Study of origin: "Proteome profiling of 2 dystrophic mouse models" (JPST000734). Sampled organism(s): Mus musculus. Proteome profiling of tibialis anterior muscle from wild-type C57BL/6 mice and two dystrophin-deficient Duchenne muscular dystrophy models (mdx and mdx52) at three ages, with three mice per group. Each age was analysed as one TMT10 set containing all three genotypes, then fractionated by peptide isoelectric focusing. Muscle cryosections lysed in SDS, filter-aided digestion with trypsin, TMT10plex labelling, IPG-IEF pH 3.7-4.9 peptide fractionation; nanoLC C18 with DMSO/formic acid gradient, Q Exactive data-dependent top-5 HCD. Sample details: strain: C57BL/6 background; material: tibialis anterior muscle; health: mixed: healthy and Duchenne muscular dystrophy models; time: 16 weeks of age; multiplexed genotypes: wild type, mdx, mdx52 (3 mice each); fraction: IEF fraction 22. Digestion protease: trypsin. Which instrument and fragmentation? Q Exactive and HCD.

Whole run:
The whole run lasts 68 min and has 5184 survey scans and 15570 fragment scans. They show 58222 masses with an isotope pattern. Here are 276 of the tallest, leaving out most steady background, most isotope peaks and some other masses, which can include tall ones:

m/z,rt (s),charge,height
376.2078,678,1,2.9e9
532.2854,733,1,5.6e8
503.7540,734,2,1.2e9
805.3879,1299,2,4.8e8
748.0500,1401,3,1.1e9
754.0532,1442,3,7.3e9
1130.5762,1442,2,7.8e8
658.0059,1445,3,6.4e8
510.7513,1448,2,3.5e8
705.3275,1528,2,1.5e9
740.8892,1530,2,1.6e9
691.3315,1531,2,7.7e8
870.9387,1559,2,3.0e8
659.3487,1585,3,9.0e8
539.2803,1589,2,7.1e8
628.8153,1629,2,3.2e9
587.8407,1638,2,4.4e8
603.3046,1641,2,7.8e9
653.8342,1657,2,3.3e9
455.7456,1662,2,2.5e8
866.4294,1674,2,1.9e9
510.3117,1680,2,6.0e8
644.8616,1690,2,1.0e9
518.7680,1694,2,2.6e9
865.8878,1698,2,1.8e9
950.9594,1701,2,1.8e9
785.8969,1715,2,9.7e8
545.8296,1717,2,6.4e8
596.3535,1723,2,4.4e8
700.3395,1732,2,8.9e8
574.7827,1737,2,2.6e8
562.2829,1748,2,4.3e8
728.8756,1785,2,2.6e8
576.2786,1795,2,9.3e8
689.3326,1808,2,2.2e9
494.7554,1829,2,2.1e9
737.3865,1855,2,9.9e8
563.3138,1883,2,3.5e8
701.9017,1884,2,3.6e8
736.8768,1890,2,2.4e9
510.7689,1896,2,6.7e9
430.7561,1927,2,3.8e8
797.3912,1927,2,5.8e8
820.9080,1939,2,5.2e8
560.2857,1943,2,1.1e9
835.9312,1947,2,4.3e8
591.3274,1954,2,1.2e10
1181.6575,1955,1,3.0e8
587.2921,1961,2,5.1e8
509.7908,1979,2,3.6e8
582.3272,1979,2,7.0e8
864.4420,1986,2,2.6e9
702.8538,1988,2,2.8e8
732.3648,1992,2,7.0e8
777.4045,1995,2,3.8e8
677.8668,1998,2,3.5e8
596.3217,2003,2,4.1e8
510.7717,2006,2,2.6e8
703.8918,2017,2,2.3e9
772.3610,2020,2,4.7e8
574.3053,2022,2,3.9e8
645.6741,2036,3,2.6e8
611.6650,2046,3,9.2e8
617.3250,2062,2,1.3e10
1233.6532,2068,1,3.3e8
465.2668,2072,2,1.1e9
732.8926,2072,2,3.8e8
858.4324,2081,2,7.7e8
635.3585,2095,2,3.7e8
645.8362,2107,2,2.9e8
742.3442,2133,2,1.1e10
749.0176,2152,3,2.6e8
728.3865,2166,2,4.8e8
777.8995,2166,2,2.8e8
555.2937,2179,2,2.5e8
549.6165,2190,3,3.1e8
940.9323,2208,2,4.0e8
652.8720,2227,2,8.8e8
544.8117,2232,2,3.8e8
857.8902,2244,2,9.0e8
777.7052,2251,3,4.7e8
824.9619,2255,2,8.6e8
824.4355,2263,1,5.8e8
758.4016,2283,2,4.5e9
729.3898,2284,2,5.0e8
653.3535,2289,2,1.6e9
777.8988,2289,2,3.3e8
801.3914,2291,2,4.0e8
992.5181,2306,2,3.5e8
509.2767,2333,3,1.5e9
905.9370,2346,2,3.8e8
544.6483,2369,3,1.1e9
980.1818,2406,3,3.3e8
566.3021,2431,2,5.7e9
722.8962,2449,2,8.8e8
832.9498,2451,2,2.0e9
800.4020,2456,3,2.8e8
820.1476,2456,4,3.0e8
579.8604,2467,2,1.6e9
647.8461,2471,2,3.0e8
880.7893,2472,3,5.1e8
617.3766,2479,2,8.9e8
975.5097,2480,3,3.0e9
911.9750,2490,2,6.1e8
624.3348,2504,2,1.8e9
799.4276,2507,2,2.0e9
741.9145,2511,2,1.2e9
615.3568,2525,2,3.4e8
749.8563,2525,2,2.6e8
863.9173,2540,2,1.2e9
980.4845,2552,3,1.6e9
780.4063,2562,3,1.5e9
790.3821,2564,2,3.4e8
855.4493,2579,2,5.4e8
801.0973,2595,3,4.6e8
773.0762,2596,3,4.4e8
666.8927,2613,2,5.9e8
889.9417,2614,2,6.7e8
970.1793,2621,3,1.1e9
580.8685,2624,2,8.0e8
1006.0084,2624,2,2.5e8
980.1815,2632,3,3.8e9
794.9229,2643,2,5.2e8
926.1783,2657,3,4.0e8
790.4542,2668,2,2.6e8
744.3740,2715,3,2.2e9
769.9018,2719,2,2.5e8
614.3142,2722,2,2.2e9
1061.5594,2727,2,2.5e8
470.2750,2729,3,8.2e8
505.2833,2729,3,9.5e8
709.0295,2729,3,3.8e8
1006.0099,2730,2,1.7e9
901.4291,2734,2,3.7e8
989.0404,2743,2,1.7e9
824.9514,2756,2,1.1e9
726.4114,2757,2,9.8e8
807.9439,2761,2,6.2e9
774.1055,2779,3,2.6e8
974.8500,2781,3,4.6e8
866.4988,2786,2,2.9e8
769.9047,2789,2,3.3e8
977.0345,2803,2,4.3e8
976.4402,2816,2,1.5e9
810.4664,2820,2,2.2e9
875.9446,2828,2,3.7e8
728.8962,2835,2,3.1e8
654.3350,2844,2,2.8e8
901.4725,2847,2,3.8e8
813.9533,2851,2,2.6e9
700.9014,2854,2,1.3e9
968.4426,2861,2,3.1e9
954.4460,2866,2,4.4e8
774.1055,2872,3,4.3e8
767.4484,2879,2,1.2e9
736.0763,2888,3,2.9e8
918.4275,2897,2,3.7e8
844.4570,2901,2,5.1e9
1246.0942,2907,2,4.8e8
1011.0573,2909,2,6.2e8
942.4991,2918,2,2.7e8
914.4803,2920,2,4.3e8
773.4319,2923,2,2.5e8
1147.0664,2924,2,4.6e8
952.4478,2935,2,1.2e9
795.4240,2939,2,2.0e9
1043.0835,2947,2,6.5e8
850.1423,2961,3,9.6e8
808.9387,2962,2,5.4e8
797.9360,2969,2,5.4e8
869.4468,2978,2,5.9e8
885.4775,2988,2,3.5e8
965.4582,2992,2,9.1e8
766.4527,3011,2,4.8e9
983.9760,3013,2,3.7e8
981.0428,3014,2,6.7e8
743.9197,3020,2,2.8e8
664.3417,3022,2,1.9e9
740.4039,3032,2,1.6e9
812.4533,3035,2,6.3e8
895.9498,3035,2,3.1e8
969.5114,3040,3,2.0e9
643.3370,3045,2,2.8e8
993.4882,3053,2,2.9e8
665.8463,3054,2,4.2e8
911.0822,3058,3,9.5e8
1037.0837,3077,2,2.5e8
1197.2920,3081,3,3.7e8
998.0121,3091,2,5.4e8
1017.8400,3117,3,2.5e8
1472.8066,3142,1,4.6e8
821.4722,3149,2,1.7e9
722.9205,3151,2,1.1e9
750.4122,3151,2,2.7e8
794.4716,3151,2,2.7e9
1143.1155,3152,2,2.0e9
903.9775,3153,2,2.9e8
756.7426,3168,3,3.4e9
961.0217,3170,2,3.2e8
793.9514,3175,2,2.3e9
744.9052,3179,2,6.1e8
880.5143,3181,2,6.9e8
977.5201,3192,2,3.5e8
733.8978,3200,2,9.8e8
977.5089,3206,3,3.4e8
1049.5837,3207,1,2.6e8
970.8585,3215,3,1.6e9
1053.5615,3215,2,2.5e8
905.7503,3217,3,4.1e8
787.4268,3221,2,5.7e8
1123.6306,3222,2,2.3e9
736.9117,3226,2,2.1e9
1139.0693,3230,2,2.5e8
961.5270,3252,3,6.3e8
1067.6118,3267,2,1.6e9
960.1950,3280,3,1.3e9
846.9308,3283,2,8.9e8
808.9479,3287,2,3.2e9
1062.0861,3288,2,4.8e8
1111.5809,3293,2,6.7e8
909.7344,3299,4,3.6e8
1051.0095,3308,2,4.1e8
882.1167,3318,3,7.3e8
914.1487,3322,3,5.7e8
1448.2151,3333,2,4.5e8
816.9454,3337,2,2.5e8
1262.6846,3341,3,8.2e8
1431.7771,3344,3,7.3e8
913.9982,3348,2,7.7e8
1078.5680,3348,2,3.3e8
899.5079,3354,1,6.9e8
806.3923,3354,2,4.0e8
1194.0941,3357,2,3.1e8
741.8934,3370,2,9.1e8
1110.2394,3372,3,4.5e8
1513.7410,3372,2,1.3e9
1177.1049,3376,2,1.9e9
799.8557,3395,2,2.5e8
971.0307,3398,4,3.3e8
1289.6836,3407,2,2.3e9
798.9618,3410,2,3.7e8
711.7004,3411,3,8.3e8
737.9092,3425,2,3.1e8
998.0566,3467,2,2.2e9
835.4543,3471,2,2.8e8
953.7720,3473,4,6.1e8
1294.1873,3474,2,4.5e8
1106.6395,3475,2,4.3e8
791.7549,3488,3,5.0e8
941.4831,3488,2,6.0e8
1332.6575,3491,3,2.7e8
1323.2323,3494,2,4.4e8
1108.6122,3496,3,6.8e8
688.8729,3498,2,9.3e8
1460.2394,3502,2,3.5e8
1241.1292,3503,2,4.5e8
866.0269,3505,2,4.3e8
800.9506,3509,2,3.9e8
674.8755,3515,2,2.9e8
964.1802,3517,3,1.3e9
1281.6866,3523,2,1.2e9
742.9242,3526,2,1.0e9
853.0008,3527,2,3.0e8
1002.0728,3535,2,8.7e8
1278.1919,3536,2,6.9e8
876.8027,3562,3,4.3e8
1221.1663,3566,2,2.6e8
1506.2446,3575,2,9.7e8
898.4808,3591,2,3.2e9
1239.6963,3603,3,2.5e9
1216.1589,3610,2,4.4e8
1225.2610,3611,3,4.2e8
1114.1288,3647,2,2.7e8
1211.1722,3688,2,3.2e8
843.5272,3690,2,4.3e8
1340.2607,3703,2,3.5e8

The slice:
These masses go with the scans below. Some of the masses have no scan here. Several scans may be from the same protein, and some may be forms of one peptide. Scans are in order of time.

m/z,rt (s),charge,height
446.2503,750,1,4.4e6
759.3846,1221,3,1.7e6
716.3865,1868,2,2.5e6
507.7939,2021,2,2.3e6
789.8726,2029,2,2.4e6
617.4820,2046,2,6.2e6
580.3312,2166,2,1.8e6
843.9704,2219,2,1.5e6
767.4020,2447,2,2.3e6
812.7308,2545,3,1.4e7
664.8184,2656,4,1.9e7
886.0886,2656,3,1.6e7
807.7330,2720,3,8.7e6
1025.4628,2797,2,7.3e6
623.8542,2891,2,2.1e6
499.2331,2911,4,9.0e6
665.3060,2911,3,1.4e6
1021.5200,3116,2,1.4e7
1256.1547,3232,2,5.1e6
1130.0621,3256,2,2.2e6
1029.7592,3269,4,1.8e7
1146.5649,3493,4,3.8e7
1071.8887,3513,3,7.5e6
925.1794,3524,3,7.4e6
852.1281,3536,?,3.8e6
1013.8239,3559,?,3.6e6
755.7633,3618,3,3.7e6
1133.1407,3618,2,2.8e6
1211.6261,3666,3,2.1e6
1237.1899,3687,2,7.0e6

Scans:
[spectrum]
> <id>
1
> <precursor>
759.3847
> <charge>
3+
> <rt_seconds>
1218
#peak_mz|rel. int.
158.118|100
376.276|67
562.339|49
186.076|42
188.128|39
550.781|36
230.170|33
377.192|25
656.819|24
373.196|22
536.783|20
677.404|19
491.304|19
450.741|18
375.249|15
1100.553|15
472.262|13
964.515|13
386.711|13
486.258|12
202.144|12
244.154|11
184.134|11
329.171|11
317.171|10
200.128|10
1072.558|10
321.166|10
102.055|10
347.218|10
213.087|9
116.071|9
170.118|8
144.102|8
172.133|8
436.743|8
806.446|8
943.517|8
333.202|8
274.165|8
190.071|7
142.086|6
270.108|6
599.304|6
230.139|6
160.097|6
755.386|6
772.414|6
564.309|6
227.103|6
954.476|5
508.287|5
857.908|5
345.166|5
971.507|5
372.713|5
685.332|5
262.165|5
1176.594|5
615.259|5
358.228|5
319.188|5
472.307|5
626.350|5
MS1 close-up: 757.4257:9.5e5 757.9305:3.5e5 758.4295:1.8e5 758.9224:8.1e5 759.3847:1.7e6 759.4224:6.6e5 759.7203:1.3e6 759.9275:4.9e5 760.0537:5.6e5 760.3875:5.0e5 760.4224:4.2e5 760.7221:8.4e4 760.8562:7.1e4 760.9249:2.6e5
Rank 1: no reliable match

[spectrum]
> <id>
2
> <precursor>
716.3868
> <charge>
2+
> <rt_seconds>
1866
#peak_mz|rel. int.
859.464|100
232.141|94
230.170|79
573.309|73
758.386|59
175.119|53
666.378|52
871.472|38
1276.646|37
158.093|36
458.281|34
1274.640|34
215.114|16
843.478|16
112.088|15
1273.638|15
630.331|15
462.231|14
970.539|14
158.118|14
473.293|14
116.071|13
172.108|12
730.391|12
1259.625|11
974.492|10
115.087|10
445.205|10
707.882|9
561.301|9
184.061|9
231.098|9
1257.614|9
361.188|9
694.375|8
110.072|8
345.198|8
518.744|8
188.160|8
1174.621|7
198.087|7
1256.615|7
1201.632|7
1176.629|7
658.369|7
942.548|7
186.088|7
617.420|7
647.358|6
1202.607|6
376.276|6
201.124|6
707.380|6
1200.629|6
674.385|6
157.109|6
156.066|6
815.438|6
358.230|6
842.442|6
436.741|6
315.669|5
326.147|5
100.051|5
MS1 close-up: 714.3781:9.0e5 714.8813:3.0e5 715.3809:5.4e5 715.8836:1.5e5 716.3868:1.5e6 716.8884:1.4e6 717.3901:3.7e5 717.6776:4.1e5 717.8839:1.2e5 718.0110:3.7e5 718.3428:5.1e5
Rank 1: (+229.16)-K(+100.02)DGQLVTEGR, probability 90%
Annotated peaks:
y1: 175.119
y2: 232.141
y4: 462.231
y5: 561.301
y6: 674.385
y8: 859.464
y9: 974.492
b1: 458.281
b2: 573.309
b3: 630.331
b4: 758.386
b5: 871.472
b6: 970.539
b8: 1200.629
y1-H2O: 157.109
y1-NH3: 158.093
y2-NH3: 215.114
y4-NH3: 445.205
y8-NH3: 842.442
a4: 730.391
a5: 843.478
a6: 942.548
precursor-H2O++: 707.380
int(GQ): 186.088
int(VT): 201.124
int(TE): 231.098
immonium R-NH3: 112.088
whole tag: 230.170
precursor-H2O++ isotope: 707.882
b8 isotope: 1201.632

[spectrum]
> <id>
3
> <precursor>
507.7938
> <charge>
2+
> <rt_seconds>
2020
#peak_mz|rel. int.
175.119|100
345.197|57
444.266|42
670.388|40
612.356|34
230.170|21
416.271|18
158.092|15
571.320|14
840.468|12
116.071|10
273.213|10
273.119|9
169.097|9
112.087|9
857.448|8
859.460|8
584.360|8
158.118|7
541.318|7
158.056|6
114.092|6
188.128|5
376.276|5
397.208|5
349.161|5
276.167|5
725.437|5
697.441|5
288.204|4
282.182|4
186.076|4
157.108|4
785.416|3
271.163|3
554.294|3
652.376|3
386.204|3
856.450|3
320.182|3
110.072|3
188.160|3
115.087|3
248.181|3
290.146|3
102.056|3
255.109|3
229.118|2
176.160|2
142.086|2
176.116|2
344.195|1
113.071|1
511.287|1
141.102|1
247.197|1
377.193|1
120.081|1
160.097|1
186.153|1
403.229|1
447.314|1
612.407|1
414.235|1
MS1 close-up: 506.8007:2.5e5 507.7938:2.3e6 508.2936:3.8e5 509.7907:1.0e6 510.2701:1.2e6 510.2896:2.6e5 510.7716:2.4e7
Rank 1: (+229.16)-DVPALDR, probability 99%
Annotated peaks:
y1: 175.119
y2: 290.146
y3: 403.229
y5: 571.320
y6: 670.388
b1: 345.197
b2: 444.266
b3: 541.318
b4: 612.356
b5: 725.437
b6: 840.468
y1-H2O: 157.108
y1-NH3: 158.092
y2-NH3: 273.119
y3-NH3: 386.204
y5-NH3: 554.294
y6-H2O: 652.376
a2: 416.271
a4: 584.360
a5: 697.441
int(PA-CO): 141.102
int(PA): 169.097
int(LD): 229.118
int(PAL): 282.182
int(PALD): 397.208
immonium R-NH3: 112.087
whole tag: 230.170

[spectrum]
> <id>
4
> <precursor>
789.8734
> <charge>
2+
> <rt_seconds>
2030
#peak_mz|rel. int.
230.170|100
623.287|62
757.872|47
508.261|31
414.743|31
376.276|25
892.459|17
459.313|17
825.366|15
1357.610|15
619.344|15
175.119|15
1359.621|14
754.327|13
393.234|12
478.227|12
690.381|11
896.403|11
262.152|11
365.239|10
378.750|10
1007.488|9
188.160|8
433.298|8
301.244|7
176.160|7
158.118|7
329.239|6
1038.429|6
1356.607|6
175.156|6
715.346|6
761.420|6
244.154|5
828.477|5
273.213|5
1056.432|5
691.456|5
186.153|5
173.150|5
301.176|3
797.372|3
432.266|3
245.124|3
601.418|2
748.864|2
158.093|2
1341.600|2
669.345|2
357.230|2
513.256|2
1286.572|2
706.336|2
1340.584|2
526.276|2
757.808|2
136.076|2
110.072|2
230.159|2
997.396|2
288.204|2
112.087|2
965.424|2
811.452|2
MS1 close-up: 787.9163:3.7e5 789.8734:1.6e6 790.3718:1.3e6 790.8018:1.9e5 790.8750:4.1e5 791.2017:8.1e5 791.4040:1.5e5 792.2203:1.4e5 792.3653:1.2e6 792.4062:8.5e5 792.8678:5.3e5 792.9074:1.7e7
Rank 1: (+229.16)-YDDMAAC(+57.02)M(+15.99)K(+229.16), probability 99%
Annotated peaks:
y1: 376.276
b1: 393.234
b2: 508.261
b3: 623.287
b4: 754.327
b5: 825.366
b6: 896.403
b7: 1056.432
y2-CH4SO: 459.313
y3-CH4SO: 619.344
y4-CH4SO: 690.381
y5-CH4SO: 761.420
y6-CH4SO: 892.459
y7-CH4SO: 1007.488
b7-H2O: 1038.429
a1: 365.239
a5: 797.372
precursor-CH4SO++: 757.872
immonium Y: 136.076
whole tag: 230.170

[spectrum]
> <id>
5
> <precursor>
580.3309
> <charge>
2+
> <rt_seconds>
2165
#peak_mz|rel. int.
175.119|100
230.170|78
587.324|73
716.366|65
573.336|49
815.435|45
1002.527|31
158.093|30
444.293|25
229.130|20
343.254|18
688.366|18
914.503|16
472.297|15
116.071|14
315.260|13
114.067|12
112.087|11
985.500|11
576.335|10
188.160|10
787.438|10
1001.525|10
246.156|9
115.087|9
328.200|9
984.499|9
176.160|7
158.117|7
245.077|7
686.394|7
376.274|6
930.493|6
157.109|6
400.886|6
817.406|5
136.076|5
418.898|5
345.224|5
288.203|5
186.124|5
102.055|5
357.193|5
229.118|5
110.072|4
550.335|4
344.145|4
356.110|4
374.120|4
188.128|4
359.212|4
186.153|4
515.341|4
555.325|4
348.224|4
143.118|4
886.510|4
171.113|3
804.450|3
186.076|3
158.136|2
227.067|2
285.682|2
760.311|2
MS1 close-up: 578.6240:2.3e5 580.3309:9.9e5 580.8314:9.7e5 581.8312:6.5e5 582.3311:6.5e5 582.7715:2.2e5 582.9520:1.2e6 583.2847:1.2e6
Rank 1: (+229.16)-LEDEVVAR, probability 99%
Annotated peaks:
y1: 175.119
y2: 246.156
y3: 345.224
y4: 444.293
y5: 573.336
y6: 688.366
y7: 817.406
b1: 343.254
b2: 472.297
b3: 587.324
b4: 716.366
b5: 815.435
b6: 914.503
y1-H2O: 157.109
y1-NH3: 158.093
y2-NH3: 229.130
y3-NH3: 328.200
y5-H2O: 555.325
a1: 315.260
a5: 787.438
a6: 886.510
int(VA-CO): 143.118
int(VA): 171.113
int(ED-H2O): 227.067
int(EV): 229.118
int(ED): 245.077
int(DEV): 344.145
int(EDE-H2O): 356.110
int(EDE): 374.120
immonium E: 102.055
immonium R-NH3: 112.087
whole tag: 230.170

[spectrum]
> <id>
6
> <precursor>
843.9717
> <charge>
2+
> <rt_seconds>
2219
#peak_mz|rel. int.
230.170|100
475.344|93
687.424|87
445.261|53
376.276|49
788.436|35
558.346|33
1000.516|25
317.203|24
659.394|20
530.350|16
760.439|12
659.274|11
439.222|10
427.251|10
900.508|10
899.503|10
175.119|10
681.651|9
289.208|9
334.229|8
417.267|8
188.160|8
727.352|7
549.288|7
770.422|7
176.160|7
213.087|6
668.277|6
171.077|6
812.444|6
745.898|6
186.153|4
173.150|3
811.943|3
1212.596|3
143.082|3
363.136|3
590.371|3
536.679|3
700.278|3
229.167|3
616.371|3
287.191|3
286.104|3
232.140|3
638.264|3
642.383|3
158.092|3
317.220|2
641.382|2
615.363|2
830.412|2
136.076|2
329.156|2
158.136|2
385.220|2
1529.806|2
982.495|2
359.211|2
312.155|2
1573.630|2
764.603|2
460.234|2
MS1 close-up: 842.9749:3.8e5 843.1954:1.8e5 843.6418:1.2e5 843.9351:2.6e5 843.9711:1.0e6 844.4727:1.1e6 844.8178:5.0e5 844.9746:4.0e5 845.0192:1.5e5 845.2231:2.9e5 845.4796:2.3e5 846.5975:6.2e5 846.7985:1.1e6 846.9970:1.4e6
Rank 1: (+229.16)-SQITEPDPDVK(+229.16), probability 99%
Annotated peaks:
y1: 376.276
y2: 475.344
y3: 590.371
y4: 687.424
y6: 899.503
b1: 317.203
b2: 445.261
b3: 558.346
b4: 659.394
b5: 788.436
b7: 1000.516
b9: 1212.596
b2-H2O: 427.251
b4-H2O: 641.382
b5-H2O: 770.422
a1: 289.208
a2: 417.267
a3: 530.350
a5: 760.439
int(PD): 213.087
int(PDV): 312.155
whole tag: 230.170
y6 isotope: 900.508

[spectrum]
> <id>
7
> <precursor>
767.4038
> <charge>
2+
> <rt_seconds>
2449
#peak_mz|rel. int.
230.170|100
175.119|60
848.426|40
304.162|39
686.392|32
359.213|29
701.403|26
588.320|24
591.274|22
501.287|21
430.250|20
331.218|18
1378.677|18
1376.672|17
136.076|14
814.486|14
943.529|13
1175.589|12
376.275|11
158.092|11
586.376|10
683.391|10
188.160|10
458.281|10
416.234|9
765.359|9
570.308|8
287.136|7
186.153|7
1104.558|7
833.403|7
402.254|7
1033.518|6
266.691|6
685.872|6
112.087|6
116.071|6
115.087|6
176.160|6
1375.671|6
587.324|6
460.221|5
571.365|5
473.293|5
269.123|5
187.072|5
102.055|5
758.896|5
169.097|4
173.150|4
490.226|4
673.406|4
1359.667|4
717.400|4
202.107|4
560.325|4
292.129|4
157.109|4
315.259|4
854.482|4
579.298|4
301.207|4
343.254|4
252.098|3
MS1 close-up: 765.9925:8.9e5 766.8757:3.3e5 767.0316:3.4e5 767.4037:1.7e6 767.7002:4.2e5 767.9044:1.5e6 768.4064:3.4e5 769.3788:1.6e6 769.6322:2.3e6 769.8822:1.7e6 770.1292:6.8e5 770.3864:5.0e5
Rank 1: (+229.16)-EAASLLETGEER, probability 99%
Annotated peaks:
y1: 175.119
y2: 304.162
y4: 490.226
y5: 591.274
y7: 833.403
y9: 1033.518
y10: 1104.558
y11: 1175.589
b1: 359.213
b2: 430.250
b3: 501.287
b4: 588.320
b5: 701.403
b6: 814.486
b7: 943.529
y1-H2O: 157.109
y1-NH3: 158.092
y2-NH3: 287.136
y11-H2O++: 579.298
b4-H2O: 570.308
b5-H2O: 683.391
a1: 331.218
a2: 402.254
a3: 473.293
a4: 560.325
a5: 673.406
precursor-NH3++: 758.896
int(GE): 187.072
immonium E: 102.055
immonium R-NH3: 112.087
whole tag: 230.170

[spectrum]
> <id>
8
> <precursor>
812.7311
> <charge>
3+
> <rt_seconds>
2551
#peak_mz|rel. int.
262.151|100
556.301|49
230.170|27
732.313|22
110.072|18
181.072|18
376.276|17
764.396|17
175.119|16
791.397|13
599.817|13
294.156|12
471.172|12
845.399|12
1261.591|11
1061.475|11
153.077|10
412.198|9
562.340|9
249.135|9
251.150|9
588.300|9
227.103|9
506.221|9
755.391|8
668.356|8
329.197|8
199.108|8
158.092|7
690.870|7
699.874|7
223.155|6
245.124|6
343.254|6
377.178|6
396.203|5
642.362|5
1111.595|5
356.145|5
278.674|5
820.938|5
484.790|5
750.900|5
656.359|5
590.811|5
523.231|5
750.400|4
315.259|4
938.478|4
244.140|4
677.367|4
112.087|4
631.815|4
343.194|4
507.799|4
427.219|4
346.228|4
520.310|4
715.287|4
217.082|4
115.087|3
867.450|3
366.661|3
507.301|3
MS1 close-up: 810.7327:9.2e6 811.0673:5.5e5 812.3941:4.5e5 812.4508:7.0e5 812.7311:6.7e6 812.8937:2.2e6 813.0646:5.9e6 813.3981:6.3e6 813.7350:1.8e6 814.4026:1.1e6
Rank 1: (+229.16)-M(+15.99)SREPTLDSISELPEEDSR, probability 99%
Annotated peaks:
y1: 175.119
y2: 262.151
y3: 377.178
y4: 506.221
y6: 732.313
y6++: 366.661
y7: 845.399
y9: 1061.475
y11: 1261.591
b8++: 588.300
b9++: 631.815
y1-NH3: 158.092
y2-H2O: 244.140
y2-NH3: 245.124
y6-NH3: 715.287
b8-CH4SO: 1111.595
precursor-CH4SO+++: 791.397
int(PEE): 356.145
int(PTLD): 427.219
int(PEED): 471.172
immonium R-NH3: 112.087
whole tag: 230.170

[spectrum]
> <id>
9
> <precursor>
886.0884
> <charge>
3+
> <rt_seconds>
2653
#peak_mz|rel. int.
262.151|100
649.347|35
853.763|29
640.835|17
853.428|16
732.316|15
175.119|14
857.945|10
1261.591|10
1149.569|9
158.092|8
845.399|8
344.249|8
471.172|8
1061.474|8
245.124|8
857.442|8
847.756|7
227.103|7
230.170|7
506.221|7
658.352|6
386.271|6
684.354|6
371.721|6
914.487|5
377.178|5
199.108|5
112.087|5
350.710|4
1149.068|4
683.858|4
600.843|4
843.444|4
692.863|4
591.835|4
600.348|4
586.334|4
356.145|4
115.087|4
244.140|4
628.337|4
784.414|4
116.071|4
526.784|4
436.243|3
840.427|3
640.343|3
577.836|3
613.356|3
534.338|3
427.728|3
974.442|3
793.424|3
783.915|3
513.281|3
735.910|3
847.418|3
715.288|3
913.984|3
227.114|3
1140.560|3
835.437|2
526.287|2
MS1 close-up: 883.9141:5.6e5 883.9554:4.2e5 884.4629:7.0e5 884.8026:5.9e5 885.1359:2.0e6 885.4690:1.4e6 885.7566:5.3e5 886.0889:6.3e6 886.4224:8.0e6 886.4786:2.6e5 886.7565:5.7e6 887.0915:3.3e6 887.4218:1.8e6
Against scan 8, this peptide measures about 220.07 Da heavier. Recurring here: scan 8's y1, y2, y3, y4, y6, y7, y9 and y11.
Rank 1: (+229.16)-RMS(+79.97)REPTLDSISELPEEDSR, probability 95%
Annotated peaks:
y1: 175.119
y2: 262.151
y3: 377.178
y4: 506.221
y6: 732.316
y7: 845.399
y8: 974.442
y9: 1061.474
y11: 1261.591
b1: 386.271
y1-NH3: 158.092
y2-H2O: 244.140
y2-NH3: 245.124
y6-NH3: 715.288
b3-H3PO4: 586.334
b4-H3PO4++: 371.721
b5-H3PO4++: 436.243
b8-H3PO4++: 591.835
b9-H3PO4++: 649.347
b10-H3PO4++: 692.863
b13-H3PO4++: 857.442
b14-H3PO4++: 913.984
b18-H3PO4++: 1149.068
precursor-H3PO4+++: 853.428
int(PT): 199.108
int(EP): 227.103
int(PEE): 356.145
int(PEED): 471.172
immonium R-NH3: 112.087
whole tag: 230.170
precursor-H3PO4+++ isotope: 853.763
b13-H3PO4++ isotope: 857.945
b14-H3PO4++ isotope: 914.487
b18-H3PO4++ isotope: 1149.569

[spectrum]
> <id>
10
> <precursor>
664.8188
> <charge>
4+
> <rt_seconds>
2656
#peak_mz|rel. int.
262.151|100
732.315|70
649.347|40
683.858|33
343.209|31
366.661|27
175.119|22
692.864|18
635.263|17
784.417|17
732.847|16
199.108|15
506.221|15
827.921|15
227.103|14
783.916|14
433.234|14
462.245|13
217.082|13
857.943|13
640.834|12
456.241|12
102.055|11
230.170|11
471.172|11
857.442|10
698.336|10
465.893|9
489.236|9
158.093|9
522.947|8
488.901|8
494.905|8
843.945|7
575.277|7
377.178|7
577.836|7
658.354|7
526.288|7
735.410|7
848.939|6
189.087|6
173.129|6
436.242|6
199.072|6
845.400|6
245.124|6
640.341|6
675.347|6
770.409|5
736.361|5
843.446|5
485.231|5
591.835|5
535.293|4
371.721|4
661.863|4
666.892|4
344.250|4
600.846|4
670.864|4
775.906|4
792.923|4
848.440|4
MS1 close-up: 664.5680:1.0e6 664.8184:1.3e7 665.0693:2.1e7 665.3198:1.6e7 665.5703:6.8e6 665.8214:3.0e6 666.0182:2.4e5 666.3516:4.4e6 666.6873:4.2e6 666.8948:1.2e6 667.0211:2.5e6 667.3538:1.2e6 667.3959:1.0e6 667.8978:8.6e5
The same neutral mass as scan 9, at another charge and at about the same time. Shared peaks include that scan's y1, y2, y3, y4, y6 and y7.
Rank 1: (+229.16)-RMS(+79.97)REPTLDSISELPEEDSR, probability 95%
Annotated peaks:
y1: 175.119
y2: 262.151
y3: 377.178
y4: 506.221
y5: 635.263
y6: 732.315
y6++: 366.661
y7: 845.400
b5++: 485.231
b9++: 698.336
b9+++: 465.893
b10+++: 494.905
y1-NH3: 158.093
y2-NH3: 245.124
b4-H3PO4++: 371.721
b5-H3PO4++: 436.242
b7-H3PO4++: 535.293
b7-H2O++: 575.277
b8-H3PO4++: 591.835
b9-H3PO4++: 649.347
b10-H3PO4++: 692.864
b10-H2O++: 732.847
b12-H3PO4++: 792.923
b13-H3PO4++: 857.442
int(SE-CO): 189.087
int(SE-H2O): 199.072
int(PT): 199.108
int(SE): 217.082
int(EP): 227.103
int(PEED): 471.172
immonium E: 102.055
whole tag: 230.170
b13-H3PO4++ isotope: 857.943

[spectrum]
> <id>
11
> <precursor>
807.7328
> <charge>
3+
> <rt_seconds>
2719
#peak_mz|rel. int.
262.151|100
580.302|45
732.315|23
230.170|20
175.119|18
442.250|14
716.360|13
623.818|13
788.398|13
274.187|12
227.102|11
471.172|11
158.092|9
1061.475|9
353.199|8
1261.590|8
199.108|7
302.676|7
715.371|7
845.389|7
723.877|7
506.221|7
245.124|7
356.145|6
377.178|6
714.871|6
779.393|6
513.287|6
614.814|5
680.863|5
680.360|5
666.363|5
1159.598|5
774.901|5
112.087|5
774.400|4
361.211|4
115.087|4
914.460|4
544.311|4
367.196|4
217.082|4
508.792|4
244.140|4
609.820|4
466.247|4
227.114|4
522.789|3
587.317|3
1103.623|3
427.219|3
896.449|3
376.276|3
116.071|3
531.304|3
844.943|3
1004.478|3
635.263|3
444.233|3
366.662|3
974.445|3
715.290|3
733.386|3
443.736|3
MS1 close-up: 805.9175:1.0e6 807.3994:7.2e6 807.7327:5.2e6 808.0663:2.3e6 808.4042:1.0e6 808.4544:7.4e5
Rank 1: (+229.16)-MSREPTLDSISELPEEDSR via the M+1 peak, probability 99%
Annotated peaks:
y1: 175.119
y2: 262.151
y3: 377.178
y4: 506.221
y5: 635.263
y6: 732.315
y6++: 366.662
y8: 974.445
y9: 1061.475
y11: 1261.590
b1: 361.211
b3++: 302.676
b4: 733.386
b4++: 367.196
b6++: 466.247
b7++: 522.789
b8: 1159.598
b8++: 580.302
b9++: 623.818
b10++: 680.360
b11++: 723.877
b12++: 788.398
b13++: 844.943
y1-NH3: 158.092
y2-H2O: 244.140
y2-NH3: 245.124
y6-NH3: 715.290
b3-NH3: 587.317
b4-H2O: 715.371
b4-NH3: 716.360
b6-NH3: 914.460
b9-H2O++: 614.814
b11-H2O++: 714.871
b12-H2O++: 779.393
int(PT): 199.108
int(SE): 217.082
int(EP): 227.102
int(PEE): 356.145
int(PTLD): 427.219
int(PEED): 471.172
immonium R-NH3: 112.087
whole tag: 230.170
b10++ isotope: 680.863

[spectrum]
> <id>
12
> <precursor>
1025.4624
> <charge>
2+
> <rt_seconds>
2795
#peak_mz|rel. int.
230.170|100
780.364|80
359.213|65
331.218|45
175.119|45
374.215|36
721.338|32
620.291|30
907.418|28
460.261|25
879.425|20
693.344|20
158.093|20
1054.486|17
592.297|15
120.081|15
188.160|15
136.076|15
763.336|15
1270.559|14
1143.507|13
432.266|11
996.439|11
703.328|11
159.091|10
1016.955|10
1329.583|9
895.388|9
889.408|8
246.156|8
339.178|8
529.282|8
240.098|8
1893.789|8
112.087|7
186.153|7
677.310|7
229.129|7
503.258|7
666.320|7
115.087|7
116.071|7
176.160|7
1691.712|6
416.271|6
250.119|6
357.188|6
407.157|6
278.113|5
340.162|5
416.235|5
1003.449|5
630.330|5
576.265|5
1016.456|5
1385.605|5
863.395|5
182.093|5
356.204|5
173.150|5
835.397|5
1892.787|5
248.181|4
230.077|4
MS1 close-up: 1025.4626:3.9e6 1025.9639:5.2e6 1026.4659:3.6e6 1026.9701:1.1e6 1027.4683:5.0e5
Rank 1: (+229.16)-ETC(+57.02)TWFTDNYEQAR, probability 99%
Annotated peaks:
y1: 175.119
y2: 246.156
y3: 374.215
y4: 503.258
y5: 666.320
y6: 780.364
y7: 895.388
y8: 996.439
y9: 1143.507
y10: 1329.583
y13: 1691.712
b1: 359.213
b2: 460.261
b3: 620.291
b4: 721.338
b5: 907.418
b6: 1054.486
b8: 1270.559
y1-NH3: 158.093
y2-NH3: 229.129
y3-H2O: 356.204
y3-NH3: 357.188
y6-NH3: 763.336
b4-H2O: 703.328
b5-H2O: 889.408
a1: 331.218
a2: 432.266
a3: 592.297
a4: 693.344
a5: 879.425
precursor-H2O++: 1016.456
precursor-NH3++: 1016.955
int(DN): 230.077
int(NY-CO): 250.119
int(NY): 278.113
int(NYE): 407.157
immonium R-NH3: 112.087
immonium F: 120.081
immonium Y: 136.076
immonium W: 159.091
whole tag: 230.170

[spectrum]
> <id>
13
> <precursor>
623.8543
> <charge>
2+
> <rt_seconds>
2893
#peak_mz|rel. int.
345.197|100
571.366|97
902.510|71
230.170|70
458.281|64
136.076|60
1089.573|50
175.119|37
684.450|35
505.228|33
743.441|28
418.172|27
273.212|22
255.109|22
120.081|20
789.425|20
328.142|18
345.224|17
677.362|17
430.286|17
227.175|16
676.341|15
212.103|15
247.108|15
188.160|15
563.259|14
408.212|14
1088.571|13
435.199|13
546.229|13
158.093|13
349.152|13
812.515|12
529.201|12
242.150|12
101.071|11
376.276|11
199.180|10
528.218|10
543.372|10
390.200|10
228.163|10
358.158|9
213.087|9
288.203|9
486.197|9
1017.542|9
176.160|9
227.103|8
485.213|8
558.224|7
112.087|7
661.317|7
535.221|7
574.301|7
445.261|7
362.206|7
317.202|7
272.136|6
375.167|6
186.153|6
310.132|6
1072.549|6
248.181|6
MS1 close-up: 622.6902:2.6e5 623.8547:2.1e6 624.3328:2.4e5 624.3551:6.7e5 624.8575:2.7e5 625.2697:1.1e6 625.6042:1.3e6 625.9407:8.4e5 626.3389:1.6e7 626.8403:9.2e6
Rank 1: (+229.16)-DILIQYD(-18.01)R, probability 90%
Annotated peaks:
y1: 175.119
y2: 272.136
y3: 435.199
y4: 563.259
y5: 676.341
y6: 789.425
y7: 902.510
b1: 345.197
b2: 458.281
b3: 571.366
b4: 684.450
b5: 812.515
y1-NH3: 158.093
y2-NH3: 255.109
y3-NH3: 418.172
y4-NH3: 546.229
a1: 317.202
a2: 430.286
a3: 543.372
int(IL-CO): 199.180
int(IL): 227.175
int(IQ): 242.150
immonium Q: 101.071
immonium R-NH3: 112.087
immonium Y: 136.076
whole tag: 230.170

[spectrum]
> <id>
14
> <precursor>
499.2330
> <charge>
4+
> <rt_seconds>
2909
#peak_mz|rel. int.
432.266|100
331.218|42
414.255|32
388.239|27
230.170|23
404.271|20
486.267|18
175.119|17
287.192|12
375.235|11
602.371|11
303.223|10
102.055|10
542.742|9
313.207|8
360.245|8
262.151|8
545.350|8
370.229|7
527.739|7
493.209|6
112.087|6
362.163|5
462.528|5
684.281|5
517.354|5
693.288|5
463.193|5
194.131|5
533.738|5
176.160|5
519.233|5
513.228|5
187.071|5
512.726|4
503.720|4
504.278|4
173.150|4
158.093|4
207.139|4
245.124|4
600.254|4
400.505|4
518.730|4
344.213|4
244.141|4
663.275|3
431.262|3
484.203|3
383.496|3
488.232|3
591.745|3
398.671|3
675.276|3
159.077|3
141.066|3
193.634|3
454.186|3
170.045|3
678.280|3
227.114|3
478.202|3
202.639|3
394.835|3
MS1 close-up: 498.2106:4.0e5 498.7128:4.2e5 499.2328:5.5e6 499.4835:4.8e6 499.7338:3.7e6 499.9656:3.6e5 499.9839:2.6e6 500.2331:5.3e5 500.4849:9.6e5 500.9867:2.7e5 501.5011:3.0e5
Rank 1: (+229.16)-TTLGEDVM(+15.99)LSC(+57.02)ELSR and a calcium ion in place of two protons (+37.947 Da), position not fixed by the fragments, probability 90%
Annotated peaks:
y1: 175.119
y2: 262.151
y3: 375.235
b1: 331.218
b2: 432.266
b3: 545.350
b4: 602.371
y1-NH3: 158.093
y2-H2O: 244.141
y2-NH3: 245.124
b2-H2O: 414.255
a1: 303.223
a2: 404.271
a3: 517.354
int(GE-CO): 159.077
int(GE): 187.071
immonium E: 102.055
immonium R-NH3: 112.087
whole tag: 230.170

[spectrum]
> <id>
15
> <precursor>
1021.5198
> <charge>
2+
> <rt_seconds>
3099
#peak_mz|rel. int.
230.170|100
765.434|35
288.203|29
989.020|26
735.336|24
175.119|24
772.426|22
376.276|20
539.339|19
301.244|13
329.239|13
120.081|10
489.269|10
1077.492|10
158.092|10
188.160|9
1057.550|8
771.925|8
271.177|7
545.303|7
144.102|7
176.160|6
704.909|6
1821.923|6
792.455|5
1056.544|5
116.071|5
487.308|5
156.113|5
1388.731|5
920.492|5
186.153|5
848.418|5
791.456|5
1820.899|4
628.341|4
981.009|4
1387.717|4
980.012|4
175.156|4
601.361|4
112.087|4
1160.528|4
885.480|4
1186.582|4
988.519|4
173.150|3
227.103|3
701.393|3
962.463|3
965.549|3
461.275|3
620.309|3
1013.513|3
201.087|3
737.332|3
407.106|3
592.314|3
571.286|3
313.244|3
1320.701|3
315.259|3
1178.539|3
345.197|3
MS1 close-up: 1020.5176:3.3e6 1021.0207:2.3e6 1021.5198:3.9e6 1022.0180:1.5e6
Rank 1: (+229.16)-VC(+57.02)MDLNDTVPEYK(+229.16), probability 99%
Annotated peaks:
y1: 376.276
y2: 539.339
y4: 765.434
y6: 965.549
b1: 329.239
b2: 489.269
b3: 620.309
b4: 735.336
b5: 848.418
b6: 962.463
b7: 1077.492
b8: 1178.539
b8-H2O: 1160.528
a1: 301.244
a2: 461.275
a3: 592.314
int(C(+57.02)MD): 407.106
whole tag: 230.170

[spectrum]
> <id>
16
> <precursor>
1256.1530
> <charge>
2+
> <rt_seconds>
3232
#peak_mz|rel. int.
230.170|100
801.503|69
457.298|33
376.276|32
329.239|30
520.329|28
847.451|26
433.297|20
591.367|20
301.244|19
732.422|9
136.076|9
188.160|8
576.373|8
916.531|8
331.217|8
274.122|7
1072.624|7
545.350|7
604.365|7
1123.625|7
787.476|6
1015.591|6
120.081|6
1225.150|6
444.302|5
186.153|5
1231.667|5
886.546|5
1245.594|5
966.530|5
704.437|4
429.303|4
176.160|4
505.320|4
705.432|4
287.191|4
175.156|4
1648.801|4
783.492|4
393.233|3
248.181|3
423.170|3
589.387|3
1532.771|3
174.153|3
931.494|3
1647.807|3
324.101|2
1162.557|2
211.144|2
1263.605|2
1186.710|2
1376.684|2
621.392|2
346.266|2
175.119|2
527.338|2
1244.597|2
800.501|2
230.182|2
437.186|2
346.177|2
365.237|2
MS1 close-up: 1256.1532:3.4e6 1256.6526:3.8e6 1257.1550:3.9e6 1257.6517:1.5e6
Rank 1: (+229.16)-VQFQDM(+15.99)C(+57.02)ATIGVDPLASGK(+229.16), probability 99%
Annotated peaks:
y1: 376.276
y2: 433.297
y3: 520.329
y4: 591.367
y6: 801.503
y7: 916.531
y8: 1015.591
y9: 1072.624
b1: 329.239
b2: 457.298
b3: 604.365
b4: 732.422
b5: 847.451
y6-H2O: 783.492
a1: 301.244
a2: 429.303
a3: 576.373
int(PL): 211.144
immonium F: 120.081
whole tag: 230.170

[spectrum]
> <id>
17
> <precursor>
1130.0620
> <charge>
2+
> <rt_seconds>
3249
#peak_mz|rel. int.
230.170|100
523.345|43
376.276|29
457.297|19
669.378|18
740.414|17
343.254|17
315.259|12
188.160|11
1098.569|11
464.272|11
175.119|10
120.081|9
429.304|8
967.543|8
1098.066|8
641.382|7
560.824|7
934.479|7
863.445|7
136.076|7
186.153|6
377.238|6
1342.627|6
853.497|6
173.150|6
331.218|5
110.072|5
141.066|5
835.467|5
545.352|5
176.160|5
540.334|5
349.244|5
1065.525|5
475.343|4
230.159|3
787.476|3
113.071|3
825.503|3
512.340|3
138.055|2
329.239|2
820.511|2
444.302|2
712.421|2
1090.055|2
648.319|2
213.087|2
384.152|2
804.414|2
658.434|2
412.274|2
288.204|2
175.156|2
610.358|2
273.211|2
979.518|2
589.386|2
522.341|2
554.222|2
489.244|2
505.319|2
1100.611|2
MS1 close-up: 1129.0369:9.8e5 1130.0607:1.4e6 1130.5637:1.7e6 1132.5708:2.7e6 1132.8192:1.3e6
Rank 1: (+229.16)-LNM(+15.99)EAINYMAAD(-18.01)GDFK(+229.16), probability 45%; or (+229.16)-LNM(+15.99)EAINYMAADGD(-18.01)FK(+229.16), probability 45%
Annotated peaks (best match):
y1: 376.276
y2: 523.345
y6: 863.445
y7: 934.479
y8: 1065.525
y10: 1342.627
b1: 343.254
b2: 457.297
b5: 804.414
b3-CH4SO: 540.334
b4-CH4SO: 669.378
b5-CH4SO: 740.414
b6-CH4SO: 853.497
b7-CH4SO: 967.543
a1: 315.259
a2: 429.304
precursor-CH4SO++: 1098.066
immonium F: 120.081
immonium Y: 136.076
whole tag: 230.170
precursor-CH4SO++ isotope: 1098.569

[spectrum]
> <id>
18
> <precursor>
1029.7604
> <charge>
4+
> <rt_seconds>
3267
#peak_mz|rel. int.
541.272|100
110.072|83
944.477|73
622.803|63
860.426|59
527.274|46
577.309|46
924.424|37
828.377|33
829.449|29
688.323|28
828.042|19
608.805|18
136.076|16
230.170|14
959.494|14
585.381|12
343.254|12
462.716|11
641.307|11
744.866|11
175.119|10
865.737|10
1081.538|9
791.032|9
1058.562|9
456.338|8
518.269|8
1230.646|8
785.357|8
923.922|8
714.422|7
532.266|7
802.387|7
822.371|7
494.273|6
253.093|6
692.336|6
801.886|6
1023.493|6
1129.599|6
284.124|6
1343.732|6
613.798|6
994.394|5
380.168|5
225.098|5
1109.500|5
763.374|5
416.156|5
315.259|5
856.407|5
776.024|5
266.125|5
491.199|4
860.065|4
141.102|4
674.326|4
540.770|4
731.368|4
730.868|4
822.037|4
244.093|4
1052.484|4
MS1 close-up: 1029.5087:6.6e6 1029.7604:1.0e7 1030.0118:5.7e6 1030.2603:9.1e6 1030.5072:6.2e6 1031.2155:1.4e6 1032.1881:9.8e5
Rank 1: (+229.16)-LLEEDDHYMINEDQQGGHQLIITAVVPADM(+15.99)GVYR via the M+1 peak, probability 95%
Annotated peaks:
y1: 175.119
y4: 494.273
y5: 641.307
y8: 924.424
y8++: 462.716
y9: 1023.493
b1: 343.254
b2: 456.338
b3: 585.381
b4: 714.422
b5: 829.449
b6: 944.477
b7: 1081.538
b7++: 541.272
b8++: 622.803
b9++: 688.323
b10++: 744.866
b11++: 801.886
b13++: 923.922
b18+++: 785.357
b19+++: 828.042
b20+++: 865.737
y5-CH4SO: 577.309
y6-CH4SO: 692.336
y7-CH4SO: 763.374
y8-CH4SO: 860.426
y9-CH4SO: 959.494
y10-CH4SO: 1058.562
y11-CH4SO: 1129.599
y12-CH4SO: 1230.646
y13-CH4SO: 1343.732
b7-H2O++: 532.266
b8-H2O++: 613.798
a1: 315.259
int(DH-CO): 225.098
int(NE): 244.093
int(DH): 253.093
int(HQ): 266.125
int(PAD): 284.124
int(QGGH): 380.168
int(DHY): 416.156
immonium H: 110.072
immonium Y: 136.076
whole tag: 230.170
b11++ isotope: 802.387
b19+++ isotope: 828.377

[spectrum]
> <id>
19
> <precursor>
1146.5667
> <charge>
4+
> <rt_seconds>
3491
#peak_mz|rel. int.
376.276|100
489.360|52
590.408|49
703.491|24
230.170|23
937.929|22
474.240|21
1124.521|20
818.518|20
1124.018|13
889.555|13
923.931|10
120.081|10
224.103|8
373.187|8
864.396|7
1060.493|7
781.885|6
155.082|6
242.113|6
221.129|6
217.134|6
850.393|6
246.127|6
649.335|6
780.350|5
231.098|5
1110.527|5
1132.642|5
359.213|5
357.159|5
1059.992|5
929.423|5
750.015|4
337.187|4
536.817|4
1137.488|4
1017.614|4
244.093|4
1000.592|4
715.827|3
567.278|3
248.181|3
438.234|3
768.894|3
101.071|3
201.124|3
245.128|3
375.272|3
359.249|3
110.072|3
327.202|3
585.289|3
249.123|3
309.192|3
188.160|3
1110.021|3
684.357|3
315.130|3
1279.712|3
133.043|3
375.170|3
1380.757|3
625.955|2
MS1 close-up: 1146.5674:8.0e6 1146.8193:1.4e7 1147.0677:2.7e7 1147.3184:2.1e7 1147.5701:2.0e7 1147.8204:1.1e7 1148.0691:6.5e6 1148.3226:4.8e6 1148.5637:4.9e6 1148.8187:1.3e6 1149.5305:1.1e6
Rank 1: (+229.16)-EDGTW(+31.99)GTEHREPAFPFQPGSITEVC(+57.02)ITFDQADLTIK(+229.16), probability 85%
Annotated peaks:
y1: 376.276
y2: 489.360
y3: 590.408
y4: 703.491
y5: 818.518
y6: 889.555
y7: 1017.614
y8: 1132.642
y9: 1279.712
y10: 1380.757
b1: 359.213
b2: 474.240
b8: 1137.488
b10++: 715.827
b11++: 780.350
b13++: 864.396
b14++: 937.929
b16++: 1059.992
b17++: 1124.018
y1-NH3: 359.249
y7-NH3: 1000.592
b14-NH3++: 929.423
int(PG): 155.082
int(SI): 201.124
int(FP-CO): 217.134
int(TF-CO): 221.129
int(PGS-H2O): 224.103
int(TE): 231.098
int(PGS): 242.113
int(DQ): 244.093
int(FP): 245.128
int(TF): 249.123
int(DQA): 315.130
int(C(+57.02)IT-H2O): 357.159
int(PFQ): 373.187
int(C(+57.02)IT): 375.170
int(PGSITE): 585.289
immonium Q: 101.071
immonium H: 110.072
immonium F: 120.081
immonium C(cam): 133.043
whole tag: 230.170
b16++ isotope: 1060.493
b17++ isotope: 1124.521

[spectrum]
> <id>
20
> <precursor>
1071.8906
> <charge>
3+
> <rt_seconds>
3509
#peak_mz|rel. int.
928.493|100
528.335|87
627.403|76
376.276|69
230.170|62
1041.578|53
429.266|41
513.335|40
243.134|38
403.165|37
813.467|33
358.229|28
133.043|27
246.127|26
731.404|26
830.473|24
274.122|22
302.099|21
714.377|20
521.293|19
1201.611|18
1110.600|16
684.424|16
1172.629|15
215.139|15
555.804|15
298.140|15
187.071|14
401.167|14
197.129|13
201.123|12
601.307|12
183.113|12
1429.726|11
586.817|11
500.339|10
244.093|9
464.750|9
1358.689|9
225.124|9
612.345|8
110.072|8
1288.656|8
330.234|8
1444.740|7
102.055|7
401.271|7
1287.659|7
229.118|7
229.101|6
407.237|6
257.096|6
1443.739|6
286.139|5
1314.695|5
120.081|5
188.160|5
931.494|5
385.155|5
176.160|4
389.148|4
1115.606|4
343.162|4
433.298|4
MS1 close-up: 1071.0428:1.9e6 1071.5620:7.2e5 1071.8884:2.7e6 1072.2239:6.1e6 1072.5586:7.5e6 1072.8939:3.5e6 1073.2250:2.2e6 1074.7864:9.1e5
Rank 1: (+229.16)-QAVVGEDIC(+57.02)LELEVAADGGEVVW(+31.99)HK(+229.16), probability 90%
Annotated peaks:
y1: 376.276
y2: 513.335
y3: 731.404
y4: 830.473
y7: 1115.606
y8: 1172.629
y8++: 586.817
y9: 1287.659
y10: 1358.689
y11: 1429.726
b1: 358.229
b2: 429.266
b3: 528.335
b4: 627.403
b5: 684.424
b6: 813.467
b7: 928.493
b8: 1041.578
b9: 1201.611
b10: 1314.695
b11: 1443.739
y3-NH3: 714.377
a1: 330.234
a2: 401.271
a3: 500.339
int(GE): 187.071
int(DI-CO): 201.123
int(LE-CO): 215.139
int(LE-H2O): 225.124
int(DI): 229.118
int(LE): 243.134
int(ADG): 244.093
int(IC(+57.02)-CO): 246.127
int(IC(+57.02)): 274.122
int(VGE): 286.139
int(GED): 302.099
int(GGEV): 343.162
int(C(+57.02)LE-H2O): 385.155
int(DIC(+57.02)): 389.148
int(VGED): 401.167
int(C(+57.02)LE): 403.165
immonium E: 102.055
immonium H: 110.072
immonium C(cam): 133.043
whole tag: 230.170
y9 isotope: 1288.656
b11 isotope: 1444.740

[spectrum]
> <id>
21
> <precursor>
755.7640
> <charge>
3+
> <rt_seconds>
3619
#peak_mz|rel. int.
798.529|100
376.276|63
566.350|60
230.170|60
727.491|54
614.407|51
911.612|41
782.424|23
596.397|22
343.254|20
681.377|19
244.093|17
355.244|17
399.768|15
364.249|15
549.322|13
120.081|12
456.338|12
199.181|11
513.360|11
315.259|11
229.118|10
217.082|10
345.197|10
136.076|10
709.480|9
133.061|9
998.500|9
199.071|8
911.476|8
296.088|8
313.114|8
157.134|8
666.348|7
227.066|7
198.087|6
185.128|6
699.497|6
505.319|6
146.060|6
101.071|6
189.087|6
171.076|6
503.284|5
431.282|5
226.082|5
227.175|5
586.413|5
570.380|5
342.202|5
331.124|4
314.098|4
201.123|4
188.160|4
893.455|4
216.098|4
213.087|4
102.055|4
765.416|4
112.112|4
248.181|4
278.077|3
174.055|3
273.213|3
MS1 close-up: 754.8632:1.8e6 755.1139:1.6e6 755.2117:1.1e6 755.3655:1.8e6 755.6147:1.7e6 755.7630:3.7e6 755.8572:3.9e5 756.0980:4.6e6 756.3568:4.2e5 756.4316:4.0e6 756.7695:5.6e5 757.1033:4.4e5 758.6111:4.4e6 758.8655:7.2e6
Rank 1: (+229.16)-ILGTLALIDQSETDW(+3.99)K(+229.16), probability 90%
Annotated peaks:
y1: 376.276
y2: 566.350
y3: 681.377
y4: 782.424
y5: 911.476
y6: 998.500
b1: 343.254
b2: 456.338
b3: 513.360
b4: 614.407
b5: 727.491
b6: 798.529
b7: 911.612
y2-NH3: 549.322
y5-H2O: 893.455
b4-H2O: 596.397
b5-H2O: 709.480
a1: 315.259
a4: 586.413
a5: 699.497
int(LA-CO): 157.134
int(LA): 185.128
int(SE-CO): 189.087
int(QS-H2O): 198.087
int(SE-H2O): 199.071
int(LI-CO): 199.181
int(ID-CO): 201.123
int(QS): 216.098
int(SE): 217.082
int(LI): 227.175
int(ID): 229.118
int(DQ): 244.093
int(DQS-H2O): 313.114
int(DQS): 331.124
int(LID): 342.202
immonium Q: 101.071
immonium E: 102.055
whole tag: 230.170

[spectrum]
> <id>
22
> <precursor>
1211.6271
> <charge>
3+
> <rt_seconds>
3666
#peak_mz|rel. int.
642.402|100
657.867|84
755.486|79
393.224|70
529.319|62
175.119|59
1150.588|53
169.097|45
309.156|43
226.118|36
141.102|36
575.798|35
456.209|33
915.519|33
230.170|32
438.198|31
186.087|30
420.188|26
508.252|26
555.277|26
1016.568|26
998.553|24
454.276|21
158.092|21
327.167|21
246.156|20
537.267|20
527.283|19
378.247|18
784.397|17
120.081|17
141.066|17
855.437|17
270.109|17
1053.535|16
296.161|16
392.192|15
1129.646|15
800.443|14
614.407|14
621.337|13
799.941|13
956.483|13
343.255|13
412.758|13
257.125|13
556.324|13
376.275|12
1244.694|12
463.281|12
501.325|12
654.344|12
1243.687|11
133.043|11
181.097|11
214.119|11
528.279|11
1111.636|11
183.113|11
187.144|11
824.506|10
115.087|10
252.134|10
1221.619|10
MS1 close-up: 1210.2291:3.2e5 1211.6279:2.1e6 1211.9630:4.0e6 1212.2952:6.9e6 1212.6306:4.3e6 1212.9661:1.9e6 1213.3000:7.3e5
Rank 1: (+229.16)-LGELIC(+57.02)TLNAANVPAGTEVVC(+57.02)APPTAYIDFAR, probability 99%
Annotated peaks:
y1: 175.119
y2: 246.156
y3: 393.224
y4: 508.252
y5: 621.337
y6: 784.397
y7: 855.437
y8: 956.483
y9: 1053.535
y10: 1150.588
y10++: 575.798
y11: 1221.619
b1: 343.255
b3: 529.319
b4: 642.402
b5: 755.486
b6: 915.519
b7: 1016.568
b8: 1129.646
b9: 1243.687
y1-NH3: 158.092
b7-H2O: 998.553
b8-H2O: 1111.636
a3: 501.325
a4: 614.407
int(PA-CO): 141.102
int(PA): 169.097
int(NA): 186.087
int(NV): 214.119
int(PAG): 226.118
int(NAA): 257.125
int(PPT): 296.161
int(PAGT): 327.167
int(PAGTE): 456.209
int(PAGTEV): 555.277
immonium F: 120.081
immonium C(cam): 133.043
whole tag: 230.170
b9 isotope: 1244.694

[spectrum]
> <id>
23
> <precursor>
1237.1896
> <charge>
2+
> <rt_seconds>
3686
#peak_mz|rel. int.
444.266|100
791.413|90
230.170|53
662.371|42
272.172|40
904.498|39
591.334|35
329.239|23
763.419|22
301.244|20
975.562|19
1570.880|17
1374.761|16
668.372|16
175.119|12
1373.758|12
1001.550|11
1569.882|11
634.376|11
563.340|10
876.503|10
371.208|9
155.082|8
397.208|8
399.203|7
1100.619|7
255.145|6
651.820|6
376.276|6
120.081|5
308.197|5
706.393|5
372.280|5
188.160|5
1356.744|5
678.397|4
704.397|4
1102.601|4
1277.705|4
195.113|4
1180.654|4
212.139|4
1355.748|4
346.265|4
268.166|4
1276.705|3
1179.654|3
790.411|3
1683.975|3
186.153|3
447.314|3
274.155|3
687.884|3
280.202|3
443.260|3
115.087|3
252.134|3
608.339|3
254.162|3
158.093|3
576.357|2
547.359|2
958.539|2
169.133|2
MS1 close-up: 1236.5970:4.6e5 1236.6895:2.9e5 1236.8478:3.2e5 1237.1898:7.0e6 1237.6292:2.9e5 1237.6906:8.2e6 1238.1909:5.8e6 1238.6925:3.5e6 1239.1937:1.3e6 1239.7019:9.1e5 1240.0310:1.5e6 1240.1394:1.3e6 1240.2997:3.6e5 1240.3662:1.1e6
Rank 1: (+229.16)-VDFAELPVPPGFPPIPGLEPR, probability 99%
Annotated peaks:
y1: 175.119
y2: 272.172
y6: 668.372
y9: 975.562
y11: 1179.654
y12: 1276.705
y13: 1373.758
y15: 1569.882
b1: 329.239
b2: 444.266
b3: 591.334
b4: 662.371
b5: 791.413
b6: 904.498
b7: 1001.550
b8: 1100.619
y1-NH3: 158.093
y2-H2O: 254.162
y2-NH3: 255.145
y9-NH3: 958.539
y13-H2O: 1355.748
a1: 301.244
a3: 563.340
a4: 634.376
a5: 763.419
a6: 876.503
int(PG): 155.082
int(PP): 195.113
int(PPG): 252.134
int(IPG): 268.166
int(PPI): 308.197
int(PGLE): 397.208
int(PPGF): 399.203
immonium F: 120.081
whole tag: 230.170
y11 isotope: 1180.654
y12 isotope: 1277.705
y13-H2O isotope: 1356.744
y13 isotope: 1374.761
y15 isotope: 1570.880

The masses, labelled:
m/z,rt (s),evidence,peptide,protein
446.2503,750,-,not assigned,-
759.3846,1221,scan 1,not assigned,-
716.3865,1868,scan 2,(+229.16)-K(+100.02)DGQLVTEGR,Obscn
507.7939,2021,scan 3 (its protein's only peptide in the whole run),(+229.16)-DVPALDR,Vps52 (rests on one peptide)
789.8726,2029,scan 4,(+229.16)-YDDMAAC(+57.02)M(+15.99)K(+229.16),Ywhaz
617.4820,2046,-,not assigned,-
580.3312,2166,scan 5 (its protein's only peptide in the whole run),(+229.16)-LEDEVVAR,Chd8 (rests on one peptide)
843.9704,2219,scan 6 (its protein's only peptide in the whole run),(+229.16)-SQITEPDPDVK(+229.16),Impact (rests on one peptide)
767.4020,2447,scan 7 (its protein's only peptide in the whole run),(+229.16)-EAASLLETGEER,Men1 (rests on one peptide)
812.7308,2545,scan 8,(+229.16)-M(+15.99)SREPTLDSISELPEEDSR,Obscn
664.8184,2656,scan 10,(+229.16)-RMS(+79.97)REPTLDSISELPEEDSR,Obscn
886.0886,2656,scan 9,(+229.16)-RMS(+79.97)REPTLDSISELPEEDSR,Obscn
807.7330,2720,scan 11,(+229.16)-MSREPTLDSISELPEEDSR via the M+1 peak,Obscn
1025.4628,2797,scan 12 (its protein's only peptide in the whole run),(+229.16)-ETC(+57.02)TWFTDNYEQAR,Gfus (rests on one peptide)
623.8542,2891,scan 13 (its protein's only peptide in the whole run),(+229.16)-DILIQYD(-18.01)R,Rps16 (rests on one peptide)
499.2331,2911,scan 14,(+229.16)-TTLGEDVM(+15.99)LSC(+57.02)ELSR with a calcium ion in place of two protons (+37.947 Da); the site is not settled,Obscn
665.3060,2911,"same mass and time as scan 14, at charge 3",(+229.16)-TTLGEDVM(+15.99)LSC(+57.02)ELSR with a calcium ion in place of two protons (+37.947 Da); the site is not settled,Obscn
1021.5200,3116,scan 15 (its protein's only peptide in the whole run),(+229.16)-VC(+57.02)MDLNDTVPEYK(+229.16),Gda (rests on one peptide)
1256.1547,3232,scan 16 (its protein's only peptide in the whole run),(+229.16)-VQFQDM(+15.99)C(+57.02)ATIGVDPLASGK(+229.16),Snf8 (rests on one peptide)
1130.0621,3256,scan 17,(+229.16)-LNM(+15.99)EAINYMAAD(-18.01)GDFK(+229.16) (site uncertain),Lgals1
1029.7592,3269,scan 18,(+229.16)-LLEEDDHYMINEDQQGGHQLIITAVVPADM(+15.99)GVYR via the M+1 peak,Obscn
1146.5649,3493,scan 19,(+229.16)-EDGTW(+31.99)GTEHREPAFPFQPGSITEVC(+57.02)ITFDQADLTIK(+229.16),Lgals1
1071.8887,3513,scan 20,(+229.16)-QAVVGEDIC(+57.02)LELEVAADGGEVVW(+31.99)HK(+229.16),Obscn
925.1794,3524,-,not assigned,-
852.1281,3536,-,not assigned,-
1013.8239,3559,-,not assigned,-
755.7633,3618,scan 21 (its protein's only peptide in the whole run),(+229.16)-ILGTLALIDQSETDW(+3.99)K(+229.16),Ppa2 (rests on one peptide)
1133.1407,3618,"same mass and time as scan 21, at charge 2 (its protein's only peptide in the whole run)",(+229.16)-ILGTLALIDQSETDW(+3.99)K(+229.16),Ppa2 (rests on one peptide)
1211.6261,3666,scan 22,(+229.16)-LGELIC(+57.02)TLNAANVPAGTEVVC(+57.02)APPTAYIDFAR,Tpi1
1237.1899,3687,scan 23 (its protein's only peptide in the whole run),(+229.16)-VDFAELPVPPGFPPIPGLEPR,Cc2d1b (rests on one peptide)

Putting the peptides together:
- Scans 2, 8, 9, 10, 11, 14, 18 and 20: 6 peptides of Obscurin (Obscn, A2AAJ9). These scans cover residues 271-280, 3270-3284, 5582-5606, 5697-5716 and 6116-6149 of its 8886 residues.
- Scans 17 and 19: 2 peptides of Galectin-1 (Lgals1, P16045). These scans cover residues 65-100 and 113-128 of its 135 residues.